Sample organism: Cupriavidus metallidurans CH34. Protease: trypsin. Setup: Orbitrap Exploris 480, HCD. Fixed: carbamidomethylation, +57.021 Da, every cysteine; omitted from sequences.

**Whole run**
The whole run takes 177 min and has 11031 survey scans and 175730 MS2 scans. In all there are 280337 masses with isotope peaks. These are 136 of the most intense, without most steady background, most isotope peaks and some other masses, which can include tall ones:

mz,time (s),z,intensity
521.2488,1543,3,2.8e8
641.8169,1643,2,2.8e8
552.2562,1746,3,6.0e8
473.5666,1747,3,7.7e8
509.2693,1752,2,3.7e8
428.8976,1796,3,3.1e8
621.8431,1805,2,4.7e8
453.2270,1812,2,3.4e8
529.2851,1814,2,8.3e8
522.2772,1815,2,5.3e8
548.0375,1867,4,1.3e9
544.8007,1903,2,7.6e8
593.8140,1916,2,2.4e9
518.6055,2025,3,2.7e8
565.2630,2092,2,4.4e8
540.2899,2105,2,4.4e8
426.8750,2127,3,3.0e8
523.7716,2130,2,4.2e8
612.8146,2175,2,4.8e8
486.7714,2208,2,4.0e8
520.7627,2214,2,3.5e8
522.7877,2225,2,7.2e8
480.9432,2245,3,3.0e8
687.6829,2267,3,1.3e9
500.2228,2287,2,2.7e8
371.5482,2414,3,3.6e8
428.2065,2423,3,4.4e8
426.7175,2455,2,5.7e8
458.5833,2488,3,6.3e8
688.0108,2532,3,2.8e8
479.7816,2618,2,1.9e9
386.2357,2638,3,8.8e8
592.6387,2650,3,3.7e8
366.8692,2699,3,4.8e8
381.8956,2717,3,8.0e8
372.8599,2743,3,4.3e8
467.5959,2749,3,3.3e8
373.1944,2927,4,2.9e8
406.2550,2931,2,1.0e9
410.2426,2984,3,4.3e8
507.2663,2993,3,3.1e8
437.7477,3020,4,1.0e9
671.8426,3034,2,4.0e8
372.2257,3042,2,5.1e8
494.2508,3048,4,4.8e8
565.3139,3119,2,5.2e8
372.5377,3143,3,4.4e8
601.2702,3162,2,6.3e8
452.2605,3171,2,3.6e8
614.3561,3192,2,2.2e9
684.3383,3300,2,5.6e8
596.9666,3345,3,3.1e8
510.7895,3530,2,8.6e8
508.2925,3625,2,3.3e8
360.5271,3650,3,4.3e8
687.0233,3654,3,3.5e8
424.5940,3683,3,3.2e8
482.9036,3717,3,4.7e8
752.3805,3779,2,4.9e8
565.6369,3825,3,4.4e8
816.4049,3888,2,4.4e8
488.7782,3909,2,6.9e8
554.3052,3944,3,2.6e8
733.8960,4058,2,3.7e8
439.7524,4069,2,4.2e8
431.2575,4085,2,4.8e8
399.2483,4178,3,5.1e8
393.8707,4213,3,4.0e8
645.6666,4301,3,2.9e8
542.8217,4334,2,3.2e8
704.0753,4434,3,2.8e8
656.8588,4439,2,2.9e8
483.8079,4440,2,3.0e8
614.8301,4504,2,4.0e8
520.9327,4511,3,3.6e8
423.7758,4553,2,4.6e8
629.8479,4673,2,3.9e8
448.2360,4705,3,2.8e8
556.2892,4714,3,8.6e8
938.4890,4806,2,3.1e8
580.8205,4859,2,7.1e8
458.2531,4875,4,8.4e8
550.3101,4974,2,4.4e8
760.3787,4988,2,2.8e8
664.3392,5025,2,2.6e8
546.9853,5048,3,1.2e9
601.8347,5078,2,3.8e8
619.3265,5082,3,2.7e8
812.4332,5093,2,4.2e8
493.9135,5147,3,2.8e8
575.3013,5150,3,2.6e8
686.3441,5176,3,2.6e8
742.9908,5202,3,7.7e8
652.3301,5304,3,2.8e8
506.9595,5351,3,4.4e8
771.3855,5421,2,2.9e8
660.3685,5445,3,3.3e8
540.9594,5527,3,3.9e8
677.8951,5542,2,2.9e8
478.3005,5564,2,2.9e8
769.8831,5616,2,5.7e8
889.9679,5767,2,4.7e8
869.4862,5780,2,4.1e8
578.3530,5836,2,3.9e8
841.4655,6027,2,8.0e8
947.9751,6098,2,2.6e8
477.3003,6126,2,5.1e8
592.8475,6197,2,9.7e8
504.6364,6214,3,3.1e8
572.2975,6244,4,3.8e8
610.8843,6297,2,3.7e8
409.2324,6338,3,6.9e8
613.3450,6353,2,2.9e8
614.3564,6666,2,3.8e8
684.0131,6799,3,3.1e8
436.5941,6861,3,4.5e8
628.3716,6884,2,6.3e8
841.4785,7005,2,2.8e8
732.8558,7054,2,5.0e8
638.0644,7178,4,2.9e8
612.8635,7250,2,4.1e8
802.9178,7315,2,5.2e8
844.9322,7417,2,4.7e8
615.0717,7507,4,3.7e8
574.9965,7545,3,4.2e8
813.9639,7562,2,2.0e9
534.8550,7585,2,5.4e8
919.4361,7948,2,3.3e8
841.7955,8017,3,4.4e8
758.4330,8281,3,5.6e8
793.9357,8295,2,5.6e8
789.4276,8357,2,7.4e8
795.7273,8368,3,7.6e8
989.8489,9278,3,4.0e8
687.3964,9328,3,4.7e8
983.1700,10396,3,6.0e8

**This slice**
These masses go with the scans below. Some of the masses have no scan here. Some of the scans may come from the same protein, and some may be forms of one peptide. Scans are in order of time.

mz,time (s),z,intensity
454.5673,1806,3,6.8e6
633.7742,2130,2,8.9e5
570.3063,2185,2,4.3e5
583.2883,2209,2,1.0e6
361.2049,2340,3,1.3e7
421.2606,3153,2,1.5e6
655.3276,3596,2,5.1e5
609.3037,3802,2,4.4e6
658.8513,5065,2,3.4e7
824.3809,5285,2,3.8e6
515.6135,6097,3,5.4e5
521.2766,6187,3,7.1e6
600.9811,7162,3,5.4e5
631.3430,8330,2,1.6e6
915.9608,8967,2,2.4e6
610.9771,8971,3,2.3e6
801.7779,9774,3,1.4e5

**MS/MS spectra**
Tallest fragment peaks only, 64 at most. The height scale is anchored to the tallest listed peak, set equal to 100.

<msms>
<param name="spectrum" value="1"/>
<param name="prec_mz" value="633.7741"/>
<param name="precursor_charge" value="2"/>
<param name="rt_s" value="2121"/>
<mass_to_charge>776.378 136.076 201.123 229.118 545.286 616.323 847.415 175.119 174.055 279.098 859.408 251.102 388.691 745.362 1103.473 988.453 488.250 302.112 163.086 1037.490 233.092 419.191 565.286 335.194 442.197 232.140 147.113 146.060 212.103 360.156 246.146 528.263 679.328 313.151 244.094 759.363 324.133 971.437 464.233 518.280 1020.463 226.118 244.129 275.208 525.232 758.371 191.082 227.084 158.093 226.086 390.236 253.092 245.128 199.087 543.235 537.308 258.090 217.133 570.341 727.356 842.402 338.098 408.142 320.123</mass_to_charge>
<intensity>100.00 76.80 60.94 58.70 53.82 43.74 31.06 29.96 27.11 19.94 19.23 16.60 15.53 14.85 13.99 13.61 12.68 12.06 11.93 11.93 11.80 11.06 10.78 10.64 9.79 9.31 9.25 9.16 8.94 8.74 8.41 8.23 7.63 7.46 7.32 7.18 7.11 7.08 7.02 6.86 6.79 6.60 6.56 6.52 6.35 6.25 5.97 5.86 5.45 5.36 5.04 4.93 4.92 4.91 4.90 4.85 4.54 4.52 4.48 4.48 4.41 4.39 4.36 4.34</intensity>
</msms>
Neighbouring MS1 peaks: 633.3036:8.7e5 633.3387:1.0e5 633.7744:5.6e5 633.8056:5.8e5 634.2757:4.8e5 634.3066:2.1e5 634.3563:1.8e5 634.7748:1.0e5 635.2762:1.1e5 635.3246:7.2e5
Top candidate: YDENEAPCIR (prob. 0.99)
Annotated peaks:
imm(Y) 136.08
y4 545.29
y5 616.32
y1 175.12
b2 279.10
y7 859.41
a2 251.10
y6 745.36
y9 1103.47
y8 988.45
y4-NH3 528.26
y1-NH3 158.09
y9-H2O++ 543.24
y6-H2O 727.36
b3 408.14

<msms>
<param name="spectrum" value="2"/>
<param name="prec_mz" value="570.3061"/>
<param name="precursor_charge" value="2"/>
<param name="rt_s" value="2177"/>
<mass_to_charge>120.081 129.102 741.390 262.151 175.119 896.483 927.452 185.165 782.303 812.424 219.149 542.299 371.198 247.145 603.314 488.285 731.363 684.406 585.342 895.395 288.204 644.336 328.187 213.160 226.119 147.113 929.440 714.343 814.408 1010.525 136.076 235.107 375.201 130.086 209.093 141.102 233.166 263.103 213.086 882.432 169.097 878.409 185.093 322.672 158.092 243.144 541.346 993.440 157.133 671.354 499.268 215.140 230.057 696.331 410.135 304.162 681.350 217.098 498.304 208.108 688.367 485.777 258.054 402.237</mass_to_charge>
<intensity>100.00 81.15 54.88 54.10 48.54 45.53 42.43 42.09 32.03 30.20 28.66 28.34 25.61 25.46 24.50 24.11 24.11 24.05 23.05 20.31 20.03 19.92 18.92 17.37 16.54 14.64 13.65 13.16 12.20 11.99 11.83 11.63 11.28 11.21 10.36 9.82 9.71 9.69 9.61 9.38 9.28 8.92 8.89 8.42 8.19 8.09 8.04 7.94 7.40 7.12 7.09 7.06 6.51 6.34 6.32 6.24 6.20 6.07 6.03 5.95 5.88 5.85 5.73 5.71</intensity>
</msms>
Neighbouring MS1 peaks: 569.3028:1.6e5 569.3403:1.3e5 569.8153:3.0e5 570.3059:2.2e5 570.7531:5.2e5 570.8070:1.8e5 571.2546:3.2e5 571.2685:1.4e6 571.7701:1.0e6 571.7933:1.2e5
Top candidate: LVDAPPEATAR (prob. 0.90)
Annotated peaks:
y7 741.39
y1 175.12
y9 927.45
a2 185.17
y8 812.42
y7++ 371.20
y6 644.34
b3 328.19
b2 213.16
y6++ 322.67
y1-NH3 158.09
Probably co-isolated: FDM[Oxidation]QDLAER (2+), giving b2 263.10, y2 304.16, y3 375.20, b3 410.14, y4 488.29, y6 731.36, y7 878.41

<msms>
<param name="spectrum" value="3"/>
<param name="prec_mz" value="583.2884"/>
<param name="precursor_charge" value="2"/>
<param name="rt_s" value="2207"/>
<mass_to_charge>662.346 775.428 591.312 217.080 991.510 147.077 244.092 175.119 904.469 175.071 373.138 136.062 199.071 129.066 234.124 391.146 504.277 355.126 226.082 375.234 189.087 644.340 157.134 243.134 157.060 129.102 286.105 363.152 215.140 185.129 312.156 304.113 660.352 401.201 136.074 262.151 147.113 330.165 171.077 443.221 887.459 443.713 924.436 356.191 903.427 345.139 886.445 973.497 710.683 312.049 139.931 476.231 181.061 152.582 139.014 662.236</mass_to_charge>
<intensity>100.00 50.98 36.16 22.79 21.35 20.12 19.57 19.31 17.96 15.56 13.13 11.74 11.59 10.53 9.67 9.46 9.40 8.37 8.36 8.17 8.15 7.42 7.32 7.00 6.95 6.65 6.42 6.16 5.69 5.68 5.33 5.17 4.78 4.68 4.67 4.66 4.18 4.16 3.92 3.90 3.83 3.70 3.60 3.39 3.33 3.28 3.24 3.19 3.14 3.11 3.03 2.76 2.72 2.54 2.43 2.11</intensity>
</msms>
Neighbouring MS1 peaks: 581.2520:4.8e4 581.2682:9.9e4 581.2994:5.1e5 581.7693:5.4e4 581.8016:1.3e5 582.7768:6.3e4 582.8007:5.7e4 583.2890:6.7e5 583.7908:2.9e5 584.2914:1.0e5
Top candidate: SSSEIASEISR (prob. 0.99)
Annotated peaks:
y6 662.35
y7 775.43
y5 591.31
int. SE 217.08
y9 991.51
a2 147.08
b3-H2O 244.09
y1 175.12
y8 904.47
b2 175.07
b4-H2O 373.14
int. SE-H2O 199.07
b4 391.15
y4 504.28
y3 375.23
int. SE-CO 189.09
y6-H2O 644.34
int. IA-CO 157.13
int. EI 243.13
b2-H2O 157.06
int. SSE-H2O 286.11
a4 363.15
int. EI-CO 215.14
int. IA 185.13
int. SEI-H2O 312.16
int. SSE 304.11
int. SEIA 401.20
y2 262.15
int. SEI 330.17
y9-H2O 973.50

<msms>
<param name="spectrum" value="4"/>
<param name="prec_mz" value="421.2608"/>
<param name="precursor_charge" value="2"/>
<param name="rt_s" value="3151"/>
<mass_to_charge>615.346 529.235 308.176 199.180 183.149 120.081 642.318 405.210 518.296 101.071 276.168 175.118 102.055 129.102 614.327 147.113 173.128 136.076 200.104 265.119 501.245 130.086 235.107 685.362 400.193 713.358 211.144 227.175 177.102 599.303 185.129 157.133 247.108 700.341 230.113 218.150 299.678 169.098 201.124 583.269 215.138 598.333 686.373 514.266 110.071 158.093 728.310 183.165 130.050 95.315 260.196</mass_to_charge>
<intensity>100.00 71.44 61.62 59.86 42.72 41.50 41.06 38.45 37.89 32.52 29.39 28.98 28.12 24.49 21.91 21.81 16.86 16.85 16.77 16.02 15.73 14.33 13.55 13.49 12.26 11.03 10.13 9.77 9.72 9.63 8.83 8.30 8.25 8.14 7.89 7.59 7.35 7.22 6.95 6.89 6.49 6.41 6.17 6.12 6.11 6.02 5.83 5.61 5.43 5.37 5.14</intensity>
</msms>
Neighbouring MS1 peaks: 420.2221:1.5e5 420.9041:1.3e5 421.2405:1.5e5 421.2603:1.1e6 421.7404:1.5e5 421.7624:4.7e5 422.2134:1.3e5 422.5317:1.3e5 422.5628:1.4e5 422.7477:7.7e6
Top candidate: LLPIETR (prob. 0.85)
Annotated peaks:
y5 615.35
y5++ 308.18
a2 199.18
y3 405.21
y4 518.30
y2 276.17
y1 175.12
imm(E) 102.06
b2 227.18
y1-NH3 158.09

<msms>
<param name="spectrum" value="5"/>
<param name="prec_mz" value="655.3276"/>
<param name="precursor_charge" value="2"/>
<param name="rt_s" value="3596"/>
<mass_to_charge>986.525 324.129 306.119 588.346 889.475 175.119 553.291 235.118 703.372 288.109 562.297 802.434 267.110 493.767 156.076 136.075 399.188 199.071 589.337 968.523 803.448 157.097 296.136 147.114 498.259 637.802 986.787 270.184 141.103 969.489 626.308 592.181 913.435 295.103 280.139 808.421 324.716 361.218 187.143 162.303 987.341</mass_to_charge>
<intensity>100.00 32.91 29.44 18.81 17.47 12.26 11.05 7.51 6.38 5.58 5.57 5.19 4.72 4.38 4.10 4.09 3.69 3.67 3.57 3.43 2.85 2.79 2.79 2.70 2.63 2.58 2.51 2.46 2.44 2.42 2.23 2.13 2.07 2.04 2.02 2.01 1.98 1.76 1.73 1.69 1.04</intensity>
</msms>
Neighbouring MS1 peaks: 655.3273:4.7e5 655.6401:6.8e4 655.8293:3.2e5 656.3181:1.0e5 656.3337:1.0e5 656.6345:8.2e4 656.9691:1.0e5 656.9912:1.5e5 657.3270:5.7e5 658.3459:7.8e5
Top candidate: GEHPSVDVQSVR (prob. 0.99)
Annotated peaks:
y9 986.53
b3 324.13
b3-H2O 306.12
y5 588.35
y8 889.48
y1 175.12
y10-H2O++ 553.29
int. HP 235.12
y6 703.37
y10++ 562.30
y7 802.43
int. EH 267.11
y9++ 493.77
int. PSVD 399.19
y9-H2O 968.52
a3 296.14
int. PSVDV 498.26
y3 361.22

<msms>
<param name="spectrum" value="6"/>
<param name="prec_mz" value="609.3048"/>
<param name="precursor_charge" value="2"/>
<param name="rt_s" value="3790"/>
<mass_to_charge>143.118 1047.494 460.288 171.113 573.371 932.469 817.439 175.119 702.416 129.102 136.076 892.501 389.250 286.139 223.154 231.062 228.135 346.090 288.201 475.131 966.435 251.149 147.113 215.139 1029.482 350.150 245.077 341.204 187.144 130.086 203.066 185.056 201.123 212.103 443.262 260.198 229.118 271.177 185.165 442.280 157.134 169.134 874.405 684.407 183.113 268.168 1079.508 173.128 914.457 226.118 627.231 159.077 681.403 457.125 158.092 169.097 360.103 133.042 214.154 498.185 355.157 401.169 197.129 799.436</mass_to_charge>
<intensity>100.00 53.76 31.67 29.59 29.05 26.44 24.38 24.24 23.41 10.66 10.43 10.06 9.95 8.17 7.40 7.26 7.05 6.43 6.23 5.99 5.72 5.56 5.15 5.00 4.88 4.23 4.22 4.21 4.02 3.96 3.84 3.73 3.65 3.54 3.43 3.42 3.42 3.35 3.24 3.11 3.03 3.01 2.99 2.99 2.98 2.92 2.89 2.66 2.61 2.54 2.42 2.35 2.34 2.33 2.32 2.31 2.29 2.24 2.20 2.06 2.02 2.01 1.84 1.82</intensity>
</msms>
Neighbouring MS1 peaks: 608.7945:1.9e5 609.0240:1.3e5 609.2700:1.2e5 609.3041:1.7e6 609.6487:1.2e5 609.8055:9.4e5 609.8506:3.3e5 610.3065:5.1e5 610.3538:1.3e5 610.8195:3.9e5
Top candidate: GLDDDEIATIR (prob. 0.99)
Annotated peaks:
a2 143.12
y9 1047.49
y4 460.29
b2 171.11
y5 573.37
y8 932.47
y7 817.44
y1 175.12
y6 702.42
y3 389.25
b3 286.14
int. DD 231.06
int. DDD 346.09
y2 288.20
int. DDDE 475.13
int. TI 215.14
y9-H2O 1029.48
int. DE 245.08
int. TI-CO 187.14
int. DD-CO 203.07
int. LD-CO 201.12
y4-NH3 443.26
int. LD 229.12
y2-NH3 271.18
y4-H2O 442.28
y6-H2O 684.41
y8-H2O 914.46
b6-H2O 627.23
y1-NH3 158.09
int. DDE 360.10
b5-H2O 498.19
b4 401.17
int. TI-H2O 197.13
y7-H2O 799.44

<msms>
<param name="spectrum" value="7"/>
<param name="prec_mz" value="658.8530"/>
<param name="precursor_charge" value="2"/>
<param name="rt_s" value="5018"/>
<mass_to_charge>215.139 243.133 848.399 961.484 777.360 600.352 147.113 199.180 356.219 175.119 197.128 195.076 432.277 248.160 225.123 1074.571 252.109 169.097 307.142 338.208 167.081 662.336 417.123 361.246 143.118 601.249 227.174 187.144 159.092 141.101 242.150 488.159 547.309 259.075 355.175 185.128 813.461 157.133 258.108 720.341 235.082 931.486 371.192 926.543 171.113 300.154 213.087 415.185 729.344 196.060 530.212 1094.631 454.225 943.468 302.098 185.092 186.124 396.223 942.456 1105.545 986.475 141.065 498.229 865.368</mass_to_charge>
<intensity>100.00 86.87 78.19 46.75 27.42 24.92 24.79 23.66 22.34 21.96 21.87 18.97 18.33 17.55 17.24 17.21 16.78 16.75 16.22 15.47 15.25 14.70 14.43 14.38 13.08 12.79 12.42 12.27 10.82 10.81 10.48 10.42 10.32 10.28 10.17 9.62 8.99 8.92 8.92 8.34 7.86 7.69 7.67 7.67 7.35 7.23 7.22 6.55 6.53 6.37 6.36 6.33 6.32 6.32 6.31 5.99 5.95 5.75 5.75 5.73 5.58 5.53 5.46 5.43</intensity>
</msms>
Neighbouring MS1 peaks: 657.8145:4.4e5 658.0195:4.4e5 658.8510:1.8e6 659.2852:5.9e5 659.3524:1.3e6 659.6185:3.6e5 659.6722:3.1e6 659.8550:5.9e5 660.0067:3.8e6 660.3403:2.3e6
Top candidate: ELLLADDDALTK (prob. 0.99)
Annotated peaks:
a2 215.14
b2 243.13
y8 848.40
y9 961.48
y7 777.36
y1 147.11
int. LL-CO 199.18
b3 356.22
y4 432.28
y2 248.16
b2-H2O 225.12
y10 1074.57
b3-H2O 338.21
y6 662.34
int. ADDD 417.12
y3 361.25
int. LL 227.17
y5 547.31
int. LA 185.13
int. LA-CO 157.13
int. LAD 300.15
int. LADD 415.19
y9-H2O 943.47
int. ADD 302.10

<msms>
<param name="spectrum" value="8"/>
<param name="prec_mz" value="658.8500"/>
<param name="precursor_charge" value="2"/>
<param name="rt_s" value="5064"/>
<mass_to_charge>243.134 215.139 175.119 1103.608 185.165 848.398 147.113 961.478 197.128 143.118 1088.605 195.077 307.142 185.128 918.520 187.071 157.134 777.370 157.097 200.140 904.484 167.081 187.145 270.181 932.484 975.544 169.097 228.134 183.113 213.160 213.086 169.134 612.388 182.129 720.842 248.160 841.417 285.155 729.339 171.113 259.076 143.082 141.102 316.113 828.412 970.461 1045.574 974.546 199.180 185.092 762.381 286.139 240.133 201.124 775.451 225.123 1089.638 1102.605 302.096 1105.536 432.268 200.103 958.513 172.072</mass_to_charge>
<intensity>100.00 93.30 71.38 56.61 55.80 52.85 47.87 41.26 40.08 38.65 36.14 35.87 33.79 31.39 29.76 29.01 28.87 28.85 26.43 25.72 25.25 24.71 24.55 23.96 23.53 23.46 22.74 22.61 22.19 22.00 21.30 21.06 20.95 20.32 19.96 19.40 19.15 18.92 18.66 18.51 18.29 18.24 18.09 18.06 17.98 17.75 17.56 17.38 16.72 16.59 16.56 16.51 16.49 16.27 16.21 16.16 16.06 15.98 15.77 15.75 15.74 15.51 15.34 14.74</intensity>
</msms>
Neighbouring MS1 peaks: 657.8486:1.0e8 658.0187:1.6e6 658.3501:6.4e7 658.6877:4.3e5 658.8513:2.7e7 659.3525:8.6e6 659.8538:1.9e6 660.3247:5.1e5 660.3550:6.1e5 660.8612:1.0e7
The same precursor as scan 7. The peaks in common include scan 7's b2, y1, y2, y8 and y9.
Top candidate: ELLLADDDALTK (prob. 0.99)
Annotated peaks:
b2 243.13
a2 215.14
y8 848.40
y1 147.11
y9 961.48
y2 248.16
b2-H2O 225.12
int. ADD 302.10

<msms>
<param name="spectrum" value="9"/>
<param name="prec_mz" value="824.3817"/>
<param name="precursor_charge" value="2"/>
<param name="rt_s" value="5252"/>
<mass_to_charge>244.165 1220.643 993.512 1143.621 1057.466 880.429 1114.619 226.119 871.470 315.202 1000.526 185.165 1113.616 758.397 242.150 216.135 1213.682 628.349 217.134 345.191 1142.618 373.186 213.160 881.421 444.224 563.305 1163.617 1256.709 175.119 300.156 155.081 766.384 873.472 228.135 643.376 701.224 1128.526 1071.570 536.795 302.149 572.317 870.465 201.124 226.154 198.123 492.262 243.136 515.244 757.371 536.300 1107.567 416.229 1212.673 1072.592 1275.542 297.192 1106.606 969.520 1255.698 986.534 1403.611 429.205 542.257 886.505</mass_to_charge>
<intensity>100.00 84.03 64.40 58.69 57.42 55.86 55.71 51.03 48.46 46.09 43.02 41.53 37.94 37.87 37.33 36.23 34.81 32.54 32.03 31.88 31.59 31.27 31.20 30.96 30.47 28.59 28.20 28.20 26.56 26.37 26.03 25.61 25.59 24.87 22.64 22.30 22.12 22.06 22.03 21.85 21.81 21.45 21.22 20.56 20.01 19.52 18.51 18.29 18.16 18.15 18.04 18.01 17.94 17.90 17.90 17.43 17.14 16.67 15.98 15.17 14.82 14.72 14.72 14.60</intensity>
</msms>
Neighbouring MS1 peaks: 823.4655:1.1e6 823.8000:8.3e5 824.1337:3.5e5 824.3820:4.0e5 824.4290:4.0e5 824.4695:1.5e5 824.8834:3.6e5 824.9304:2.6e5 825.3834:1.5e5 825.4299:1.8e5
Top candidate: FPGAFAPEDEDDLPK (prob. 0.90)
Annotated peaks:
y2 244.17
y9 1057.47
a2 217.13
a4 345.19
b4 373.19
b3 302.15
y2-H2O 226.15
Probably co-isolated: ADLQGGLLNSSAAGFAR (2+), giving y1 175.12, b3 300.16, b6 542.26, y8 766.38, y9 880.43, y10 993.51, y12 1163.62, y13 1220.64

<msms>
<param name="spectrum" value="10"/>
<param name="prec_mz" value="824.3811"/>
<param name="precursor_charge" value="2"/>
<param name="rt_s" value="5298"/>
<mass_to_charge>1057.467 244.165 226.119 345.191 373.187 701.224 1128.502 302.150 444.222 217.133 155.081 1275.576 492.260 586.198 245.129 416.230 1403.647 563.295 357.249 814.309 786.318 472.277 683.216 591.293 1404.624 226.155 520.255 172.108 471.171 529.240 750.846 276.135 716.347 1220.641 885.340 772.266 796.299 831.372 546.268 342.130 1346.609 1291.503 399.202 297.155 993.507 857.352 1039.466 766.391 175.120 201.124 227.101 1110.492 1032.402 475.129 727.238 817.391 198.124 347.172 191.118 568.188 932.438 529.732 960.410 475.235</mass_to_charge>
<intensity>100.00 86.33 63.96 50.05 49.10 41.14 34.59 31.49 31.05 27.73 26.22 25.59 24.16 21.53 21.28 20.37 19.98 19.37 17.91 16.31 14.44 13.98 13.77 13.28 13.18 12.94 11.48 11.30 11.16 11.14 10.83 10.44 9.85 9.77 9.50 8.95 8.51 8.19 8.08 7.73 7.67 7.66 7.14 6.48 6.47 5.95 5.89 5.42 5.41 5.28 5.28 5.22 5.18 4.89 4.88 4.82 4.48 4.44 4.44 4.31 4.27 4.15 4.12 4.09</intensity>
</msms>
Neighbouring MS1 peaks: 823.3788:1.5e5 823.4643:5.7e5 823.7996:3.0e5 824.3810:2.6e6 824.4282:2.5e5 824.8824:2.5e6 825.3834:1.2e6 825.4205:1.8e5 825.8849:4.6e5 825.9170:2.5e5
Same precursor as scan 9. The peaks in common include that scan's b3, b4, y2 and y9.
Top candidate: FPGAFAPEDEDDLPK (prob. 0.99)
Annotated peaks:
y9 1057.47
y2 244.17
int. PGA 226.12
a4 345.19
b4 373.19
int. PEDEDD 701.22
y10 1128.50
b3 302.15
int. PGAFA 444.22
a2 217.13
int. PG 155.08
y11 1275.58
a5 492.26
int. PEDED 586.20
b2 245.13
a6 563.30
y3 357.25
y4 472.28
b6 591.29
y2-H2O 226.16
b5 520.26
int. PEDE 471.17
y9++ 529.24
y14++ 750.85
int. GAF 276.14
y6 716.35
y7 831.37
int. PED 342.13
y12 1346.61
b12 1291.50
y9-H2O 1039.47
int. PE 227.10
y10-H2O 1110.49
int. DEDD 475.13
b8 817.39
int. GAFA 347.17
y8 960.41

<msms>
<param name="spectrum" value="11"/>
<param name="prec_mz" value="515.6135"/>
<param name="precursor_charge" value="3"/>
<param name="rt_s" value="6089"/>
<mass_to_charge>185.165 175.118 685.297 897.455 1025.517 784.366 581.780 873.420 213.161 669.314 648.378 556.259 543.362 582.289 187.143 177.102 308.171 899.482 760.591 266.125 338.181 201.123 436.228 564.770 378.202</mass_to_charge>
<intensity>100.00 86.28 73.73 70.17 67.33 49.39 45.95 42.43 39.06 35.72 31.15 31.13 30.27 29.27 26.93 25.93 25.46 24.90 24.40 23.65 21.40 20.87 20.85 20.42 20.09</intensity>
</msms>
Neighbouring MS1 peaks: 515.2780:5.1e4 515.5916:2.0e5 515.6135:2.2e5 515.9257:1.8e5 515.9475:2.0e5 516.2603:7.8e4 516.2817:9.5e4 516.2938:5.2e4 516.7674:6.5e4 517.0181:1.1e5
Top candidate: IVGLHQLVESMYR (prob. 0.99)
Annotated peaks:
a2 185.17
y1 175.12
y5 685.30
y7 897.46
y8 1025.52
y6 784.37
y9++ 581.78
b2 213.16
b6 648.38
y4 556.26
int. GLH 308.17
int. HQ 266.13
y2 338.18
int. GLHQ 436.23

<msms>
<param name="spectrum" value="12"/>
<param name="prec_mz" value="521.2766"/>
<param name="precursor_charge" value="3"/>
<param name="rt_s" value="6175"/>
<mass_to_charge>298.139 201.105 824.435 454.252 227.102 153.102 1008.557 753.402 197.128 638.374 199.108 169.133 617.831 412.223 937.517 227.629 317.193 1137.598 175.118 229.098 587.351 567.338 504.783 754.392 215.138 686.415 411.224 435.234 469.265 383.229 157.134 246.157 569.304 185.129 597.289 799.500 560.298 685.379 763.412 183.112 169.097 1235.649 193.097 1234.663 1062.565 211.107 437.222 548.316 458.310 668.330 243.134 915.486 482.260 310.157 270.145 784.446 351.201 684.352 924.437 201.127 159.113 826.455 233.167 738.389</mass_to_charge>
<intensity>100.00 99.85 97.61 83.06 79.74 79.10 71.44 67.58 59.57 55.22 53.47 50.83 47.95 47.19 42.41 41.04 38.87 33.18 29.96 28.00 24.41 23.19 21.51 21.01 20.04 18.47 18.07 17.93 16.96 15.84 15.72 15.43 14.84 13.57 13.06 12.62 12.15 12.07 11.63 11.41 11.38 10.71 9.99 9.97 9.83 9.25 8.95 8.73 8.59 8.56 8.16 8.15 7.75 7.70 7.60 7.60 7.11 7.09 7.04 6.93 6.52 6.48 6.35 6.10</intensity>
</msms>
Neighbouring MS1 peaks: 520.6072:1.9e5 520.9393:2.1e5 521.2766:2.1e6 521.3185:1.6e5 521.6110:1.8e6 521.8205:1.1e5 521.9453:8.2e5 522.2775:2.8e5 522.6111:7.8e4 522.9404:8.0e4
Top candidate: VPMPEALADAIHAAR (prob. 0.99)
Annotated peaks:
int. PEA 298.14
int. PM-CO 201.11
y8 824.44
y4 454.25
int. PE 227.10
y10 1008.56
y7 753.40
b2 197.13
y6 638.37
int. PE-CO 199.11
a2 169.13
y12++ 617.83
y12+++ 412.22
y9 937.52
y4++ 227.63
y3 317.19
y11 1137.60
y1 175.12
int. PM 229.10
y5 567.34
y10++ 504.78
int. PEAL 411.22
y9++ 469.27
int. AL-CO 157.13
y2 246.16
y11++ 569.30
int. AL 185.13
int. PEALAD 597.29
y11-H2O++ 560.30
y12 1234.66
y4-NH3 437.22
int. PEALA 482.26
b3-H2O 310.16
b9 924.44
b7 738.39
Probably co-isolated: ELLVEVLAR (2+), giving b2 243.13, y4 458.31, y5 587.35, y6 686.42, y7 799.50

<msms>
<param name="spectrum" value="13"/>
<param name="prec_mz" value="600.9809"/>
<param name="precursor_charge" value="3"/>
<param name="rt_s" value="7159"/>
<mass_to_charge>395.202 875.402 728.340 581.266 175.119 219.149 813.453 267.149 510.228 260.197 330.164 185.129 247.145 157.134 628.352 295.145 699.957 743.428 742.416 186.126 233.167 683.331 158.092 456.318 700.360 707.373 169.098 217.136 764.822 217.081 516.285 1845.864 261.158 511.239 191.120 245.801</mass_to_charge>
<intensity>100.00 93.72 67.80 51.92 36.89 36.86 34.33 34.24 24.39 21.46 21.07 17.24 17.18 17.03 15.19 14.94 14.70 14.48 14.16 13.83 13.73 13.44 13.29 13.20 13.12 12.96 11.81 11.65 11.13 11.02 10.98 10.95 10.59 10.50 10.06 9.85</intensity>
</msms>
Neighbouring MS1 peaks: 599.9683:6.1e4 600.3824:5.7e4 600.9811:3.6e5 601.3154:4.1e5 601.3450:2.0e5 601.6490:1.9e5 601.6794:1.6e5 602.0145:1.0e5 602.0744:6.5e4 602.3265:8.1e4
Top candidate: GKSELINAIFFADYGR (prob. 0.99)
Annotated peaks:
y3 395.20
y7 875.40
y6 728.34
y5 581.27
y1 175.12
b8 813.45
int. FF-CO 267.15
y4 510.23
int. SEL 330.16
int. AI 185.13
int. AI-CO 157.13
int. FF 295.15
b7 742.42
b2 186.13
int. IF-CO 233.17
y1-NH3 158.09
y12++ 700.36
b2-NH3 169.10
int. SE 217.08
int. IF 261.16

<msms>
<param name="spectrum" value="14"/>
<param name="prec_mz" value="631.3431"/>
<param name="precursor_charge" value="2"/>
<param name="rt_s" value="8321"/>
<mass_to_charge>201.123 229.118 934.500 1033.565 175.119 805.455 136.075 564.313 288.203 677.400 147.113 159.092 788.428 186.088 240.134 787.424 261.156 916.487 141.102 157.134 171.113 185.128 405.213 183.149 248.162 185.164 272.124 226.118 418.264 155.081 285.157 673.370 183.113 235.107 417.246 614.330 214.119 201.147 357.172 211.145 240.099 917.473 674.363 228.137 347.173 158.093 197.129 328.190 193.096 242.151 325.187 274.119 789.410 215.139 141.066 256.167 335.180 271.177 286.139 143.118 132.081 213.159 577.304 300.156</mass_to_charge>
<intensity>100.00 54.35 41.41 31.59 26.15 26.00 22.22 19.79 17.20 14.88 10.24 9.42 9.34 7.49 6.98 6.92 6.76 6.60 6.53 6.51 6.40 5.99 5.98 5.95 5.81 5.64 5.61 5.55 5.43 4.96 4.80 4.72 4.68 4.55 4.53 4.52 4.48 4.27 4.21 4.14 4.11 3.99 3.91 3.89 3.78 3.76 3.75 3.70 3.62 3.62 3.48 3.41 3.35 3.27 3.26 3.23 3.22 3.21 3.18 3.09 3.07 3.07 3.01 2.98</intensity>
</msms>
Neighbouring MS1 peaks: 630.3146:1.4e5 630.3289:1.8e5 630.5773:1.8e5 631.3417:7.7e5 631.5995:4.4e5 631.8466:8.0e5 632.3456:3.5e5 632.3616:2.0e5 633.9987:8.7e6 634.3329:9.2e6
Top candidate: DIVEQLFELR (prob. 0.99)
Annotated peaks:
a2 201.12
b2 229.12
y7 934.50
y8 1033.57
y1 175.12
y6 805.46
y4 564.31
y2 288.20
y5 677.40
y6-NH3 788.43
y7-H2O 916.49
int. IV-CO 185.16
y3 417.25
y7-NH3 917.47
y1-NH3 158.09
b3 328.19
int. QL 242.15
y2-NH3 271.18
int. IV 213.16

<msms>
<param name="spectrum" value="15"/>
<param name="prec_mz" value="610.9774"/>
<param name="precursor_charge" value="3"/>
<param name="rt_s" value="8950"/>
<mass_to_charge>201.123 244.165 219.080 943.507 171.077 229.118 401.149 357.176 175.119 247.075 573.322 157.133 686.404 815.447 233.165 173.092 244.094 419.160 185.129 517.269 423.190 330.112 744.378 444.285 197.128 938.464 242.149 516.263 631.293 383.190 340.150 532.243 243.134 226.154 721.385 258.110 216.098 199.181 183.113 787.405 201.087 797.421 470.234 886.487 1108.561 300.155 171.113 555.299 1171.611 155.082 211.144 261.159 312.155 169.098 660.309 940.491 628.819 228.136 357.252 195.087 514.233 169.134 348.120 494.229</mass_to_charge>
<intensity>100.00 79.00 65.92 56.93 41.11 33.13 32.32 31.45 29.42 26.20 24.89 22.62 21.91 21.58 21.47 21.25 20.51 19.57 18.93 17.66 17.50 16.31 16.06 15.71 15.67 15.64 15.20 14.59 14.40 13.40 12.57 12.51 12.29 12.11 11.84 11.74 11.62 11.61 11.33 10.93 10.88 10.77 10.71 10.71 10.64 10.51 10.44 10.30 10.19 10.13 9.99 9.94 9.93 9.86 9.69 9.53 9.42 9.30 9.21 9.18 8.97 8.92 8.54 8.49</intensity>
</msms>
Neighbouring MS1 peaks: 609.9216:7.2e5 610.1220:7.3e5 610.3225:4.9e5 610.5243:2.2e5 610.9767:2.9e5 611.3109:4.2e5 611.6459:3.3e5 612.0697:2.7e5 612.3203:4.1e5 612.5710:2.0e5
Top candidate: DMTALQDIGAELESLPK (prob. 0.99)
Annotated peaks:
y2 244.17
a2 219.08
y9 943.51
b4-H2O 401.15
int. LQD 357.18
b2 247.08
y5 573.32
y6 686.40
y7 815.45
b4 419.16
b3-H2O 330.11
y4 444.29
int. IGA 242.15
b5 532.24
y2-H2O 226.15
int. GAE 258.11
y8 886.49
y11 1171.61
b6 660.31
y3 357.25
b5-H2O 514.23
b3 348.12
Probably co-isolated: DLAAQKPAGYYSQVLALFGLGHLDGHFR (5+), giving y1 175.12, b2 229.12, b3 300.16, y4 516.26, y5 631.29, y6 744.38, y8 938.46, y10 1108.56

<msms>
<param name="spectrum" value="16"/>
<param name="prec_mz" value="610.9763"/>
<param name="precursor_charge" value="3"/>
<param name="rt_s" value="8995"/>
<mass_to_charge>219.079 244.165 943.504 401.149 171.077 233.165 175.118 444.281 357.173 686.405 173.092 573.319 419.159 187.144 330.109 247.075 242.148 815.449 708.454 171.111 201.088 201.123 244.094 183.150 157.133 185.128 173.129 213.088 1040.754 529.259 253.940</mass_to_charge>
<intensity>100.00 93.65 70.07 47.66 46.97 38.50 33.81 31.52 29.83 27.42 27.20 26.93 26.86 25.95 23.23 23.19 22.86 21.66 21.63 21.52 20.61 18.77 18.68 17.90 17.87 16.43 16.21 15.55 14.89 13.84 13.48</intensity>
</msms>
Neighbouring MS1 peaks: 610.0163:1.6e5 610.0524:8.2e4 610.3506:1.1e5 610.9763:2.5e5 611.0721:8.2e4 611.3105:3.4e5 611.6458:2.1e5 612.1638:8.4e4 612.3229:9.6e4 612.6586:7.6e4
Same precursor as scan 15. Recurring here: that scan's b2, b4, y2, y4, y5, y6, y7 and y9.
Top candidate: DMTALQDIGAELESLPK (prob. 0.99)
Annotated peaks:
a2 219.08
y2 244.17
y9 943.50
b4-H2O 401.15
y4 444.28
int. LQD 357.17
y6 686.41
int. TA 173.09
y5 573.32
b4 419.16
b3-H2O 330.11
b2 247.08
int. LQ 242.15
y7 815.45
int. IG 171.11
int. AE 201.09
int. SL 201.12
int. QD 244.09
int. AL-CO 157.13
int. AL 185.13
int. SL-CO 173.13

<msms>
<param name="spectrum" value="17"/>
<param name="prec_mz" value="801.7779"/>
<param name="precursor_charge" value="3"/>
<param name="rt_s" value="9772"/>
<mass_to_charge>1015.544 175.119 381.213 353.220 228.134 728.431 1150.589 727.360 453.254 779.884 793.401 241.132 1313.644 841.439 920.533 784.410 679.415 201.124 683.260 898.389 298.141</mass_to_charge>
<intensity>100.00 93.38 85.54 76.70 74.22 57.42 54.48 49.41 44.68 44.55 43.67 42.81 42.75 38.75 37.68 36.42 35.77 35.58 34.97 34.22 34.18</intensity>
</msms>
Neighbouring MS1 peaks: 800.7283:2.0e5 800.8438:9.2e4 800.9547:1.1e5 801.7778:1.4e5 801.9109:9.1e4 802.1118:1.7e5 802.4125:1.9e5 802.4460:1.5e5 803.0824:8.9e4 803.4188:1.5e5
Top candidate: [Gln->pyro-Glu]-QGLVILDTPGLNAIGTEPELTLR (prob. 0.60)
Annotated peaks:
y9 1015.54
y1 175.12
b4 381.21
a4 353.22
y6 728.43

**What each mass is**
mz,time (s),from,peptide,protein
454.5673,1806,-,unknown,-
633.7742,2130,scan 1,YDENEAPCIR,GTPase (Q1LRP6)
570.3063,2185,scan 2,LVDAPPEATAR,GTPase (Q1LRP6)
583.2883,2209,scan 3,SSSEIASEISR,GTPase (Q1LRP6)
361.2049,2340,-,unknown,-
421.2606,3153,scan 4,LLPIETR,GTPase (Q1LRP6)
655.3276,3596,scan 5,GEHPSVDVQSVR,darP
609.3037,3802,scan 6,GLDDDEIATIR,darP
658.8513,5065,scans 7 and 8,ELLLADDDALTK,darP
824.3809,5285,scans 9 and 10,FPGAFAPEDEDDLPK,darP
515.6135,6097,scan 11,IVGLHQLVESMYR,GTPase (Q1LRP6)
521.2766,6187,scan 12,VPMPEALADAIHAAR,darP
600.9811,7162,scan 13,GKSELINAIFFADYGR,GTPase (Q1LRP6)
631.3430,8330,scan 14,DIVEQLFELR,GTPase (Q1LRP6)
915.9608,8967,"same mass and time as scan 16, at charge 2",DMTALQDIGAELESLPK,darP
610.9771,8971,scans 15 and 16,DMTALQDIGAELESLPK,darP
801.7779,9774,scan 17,[Gln->pyro-Glu]-QGLVILDTPGLNAIGTEPELTLR (uncertain),"GTPase (Q1LRP6), if the peptide is right"

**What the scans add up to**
- Scans 1, 2, 3, 4, 11, 13 and 14: 7 peptides of GTPase (Rmet_0294, Q1LRP6). These scans cover residues 91-106, 125-141, 309-319, 404-413, 509-521 and 660-670 of its 672 residues. Scan 17 may belong here too.
- Scans 5, 6, 7, 8, 9, 10, 12, 15 and 16: 6 peptides of Dual-action ribosomal maturation protein DarP (darP, Q1LK78). These scans cover residues 16-30, 38-54, 60-74, 95-105, 130-141 and 144-155 of its 202 residues.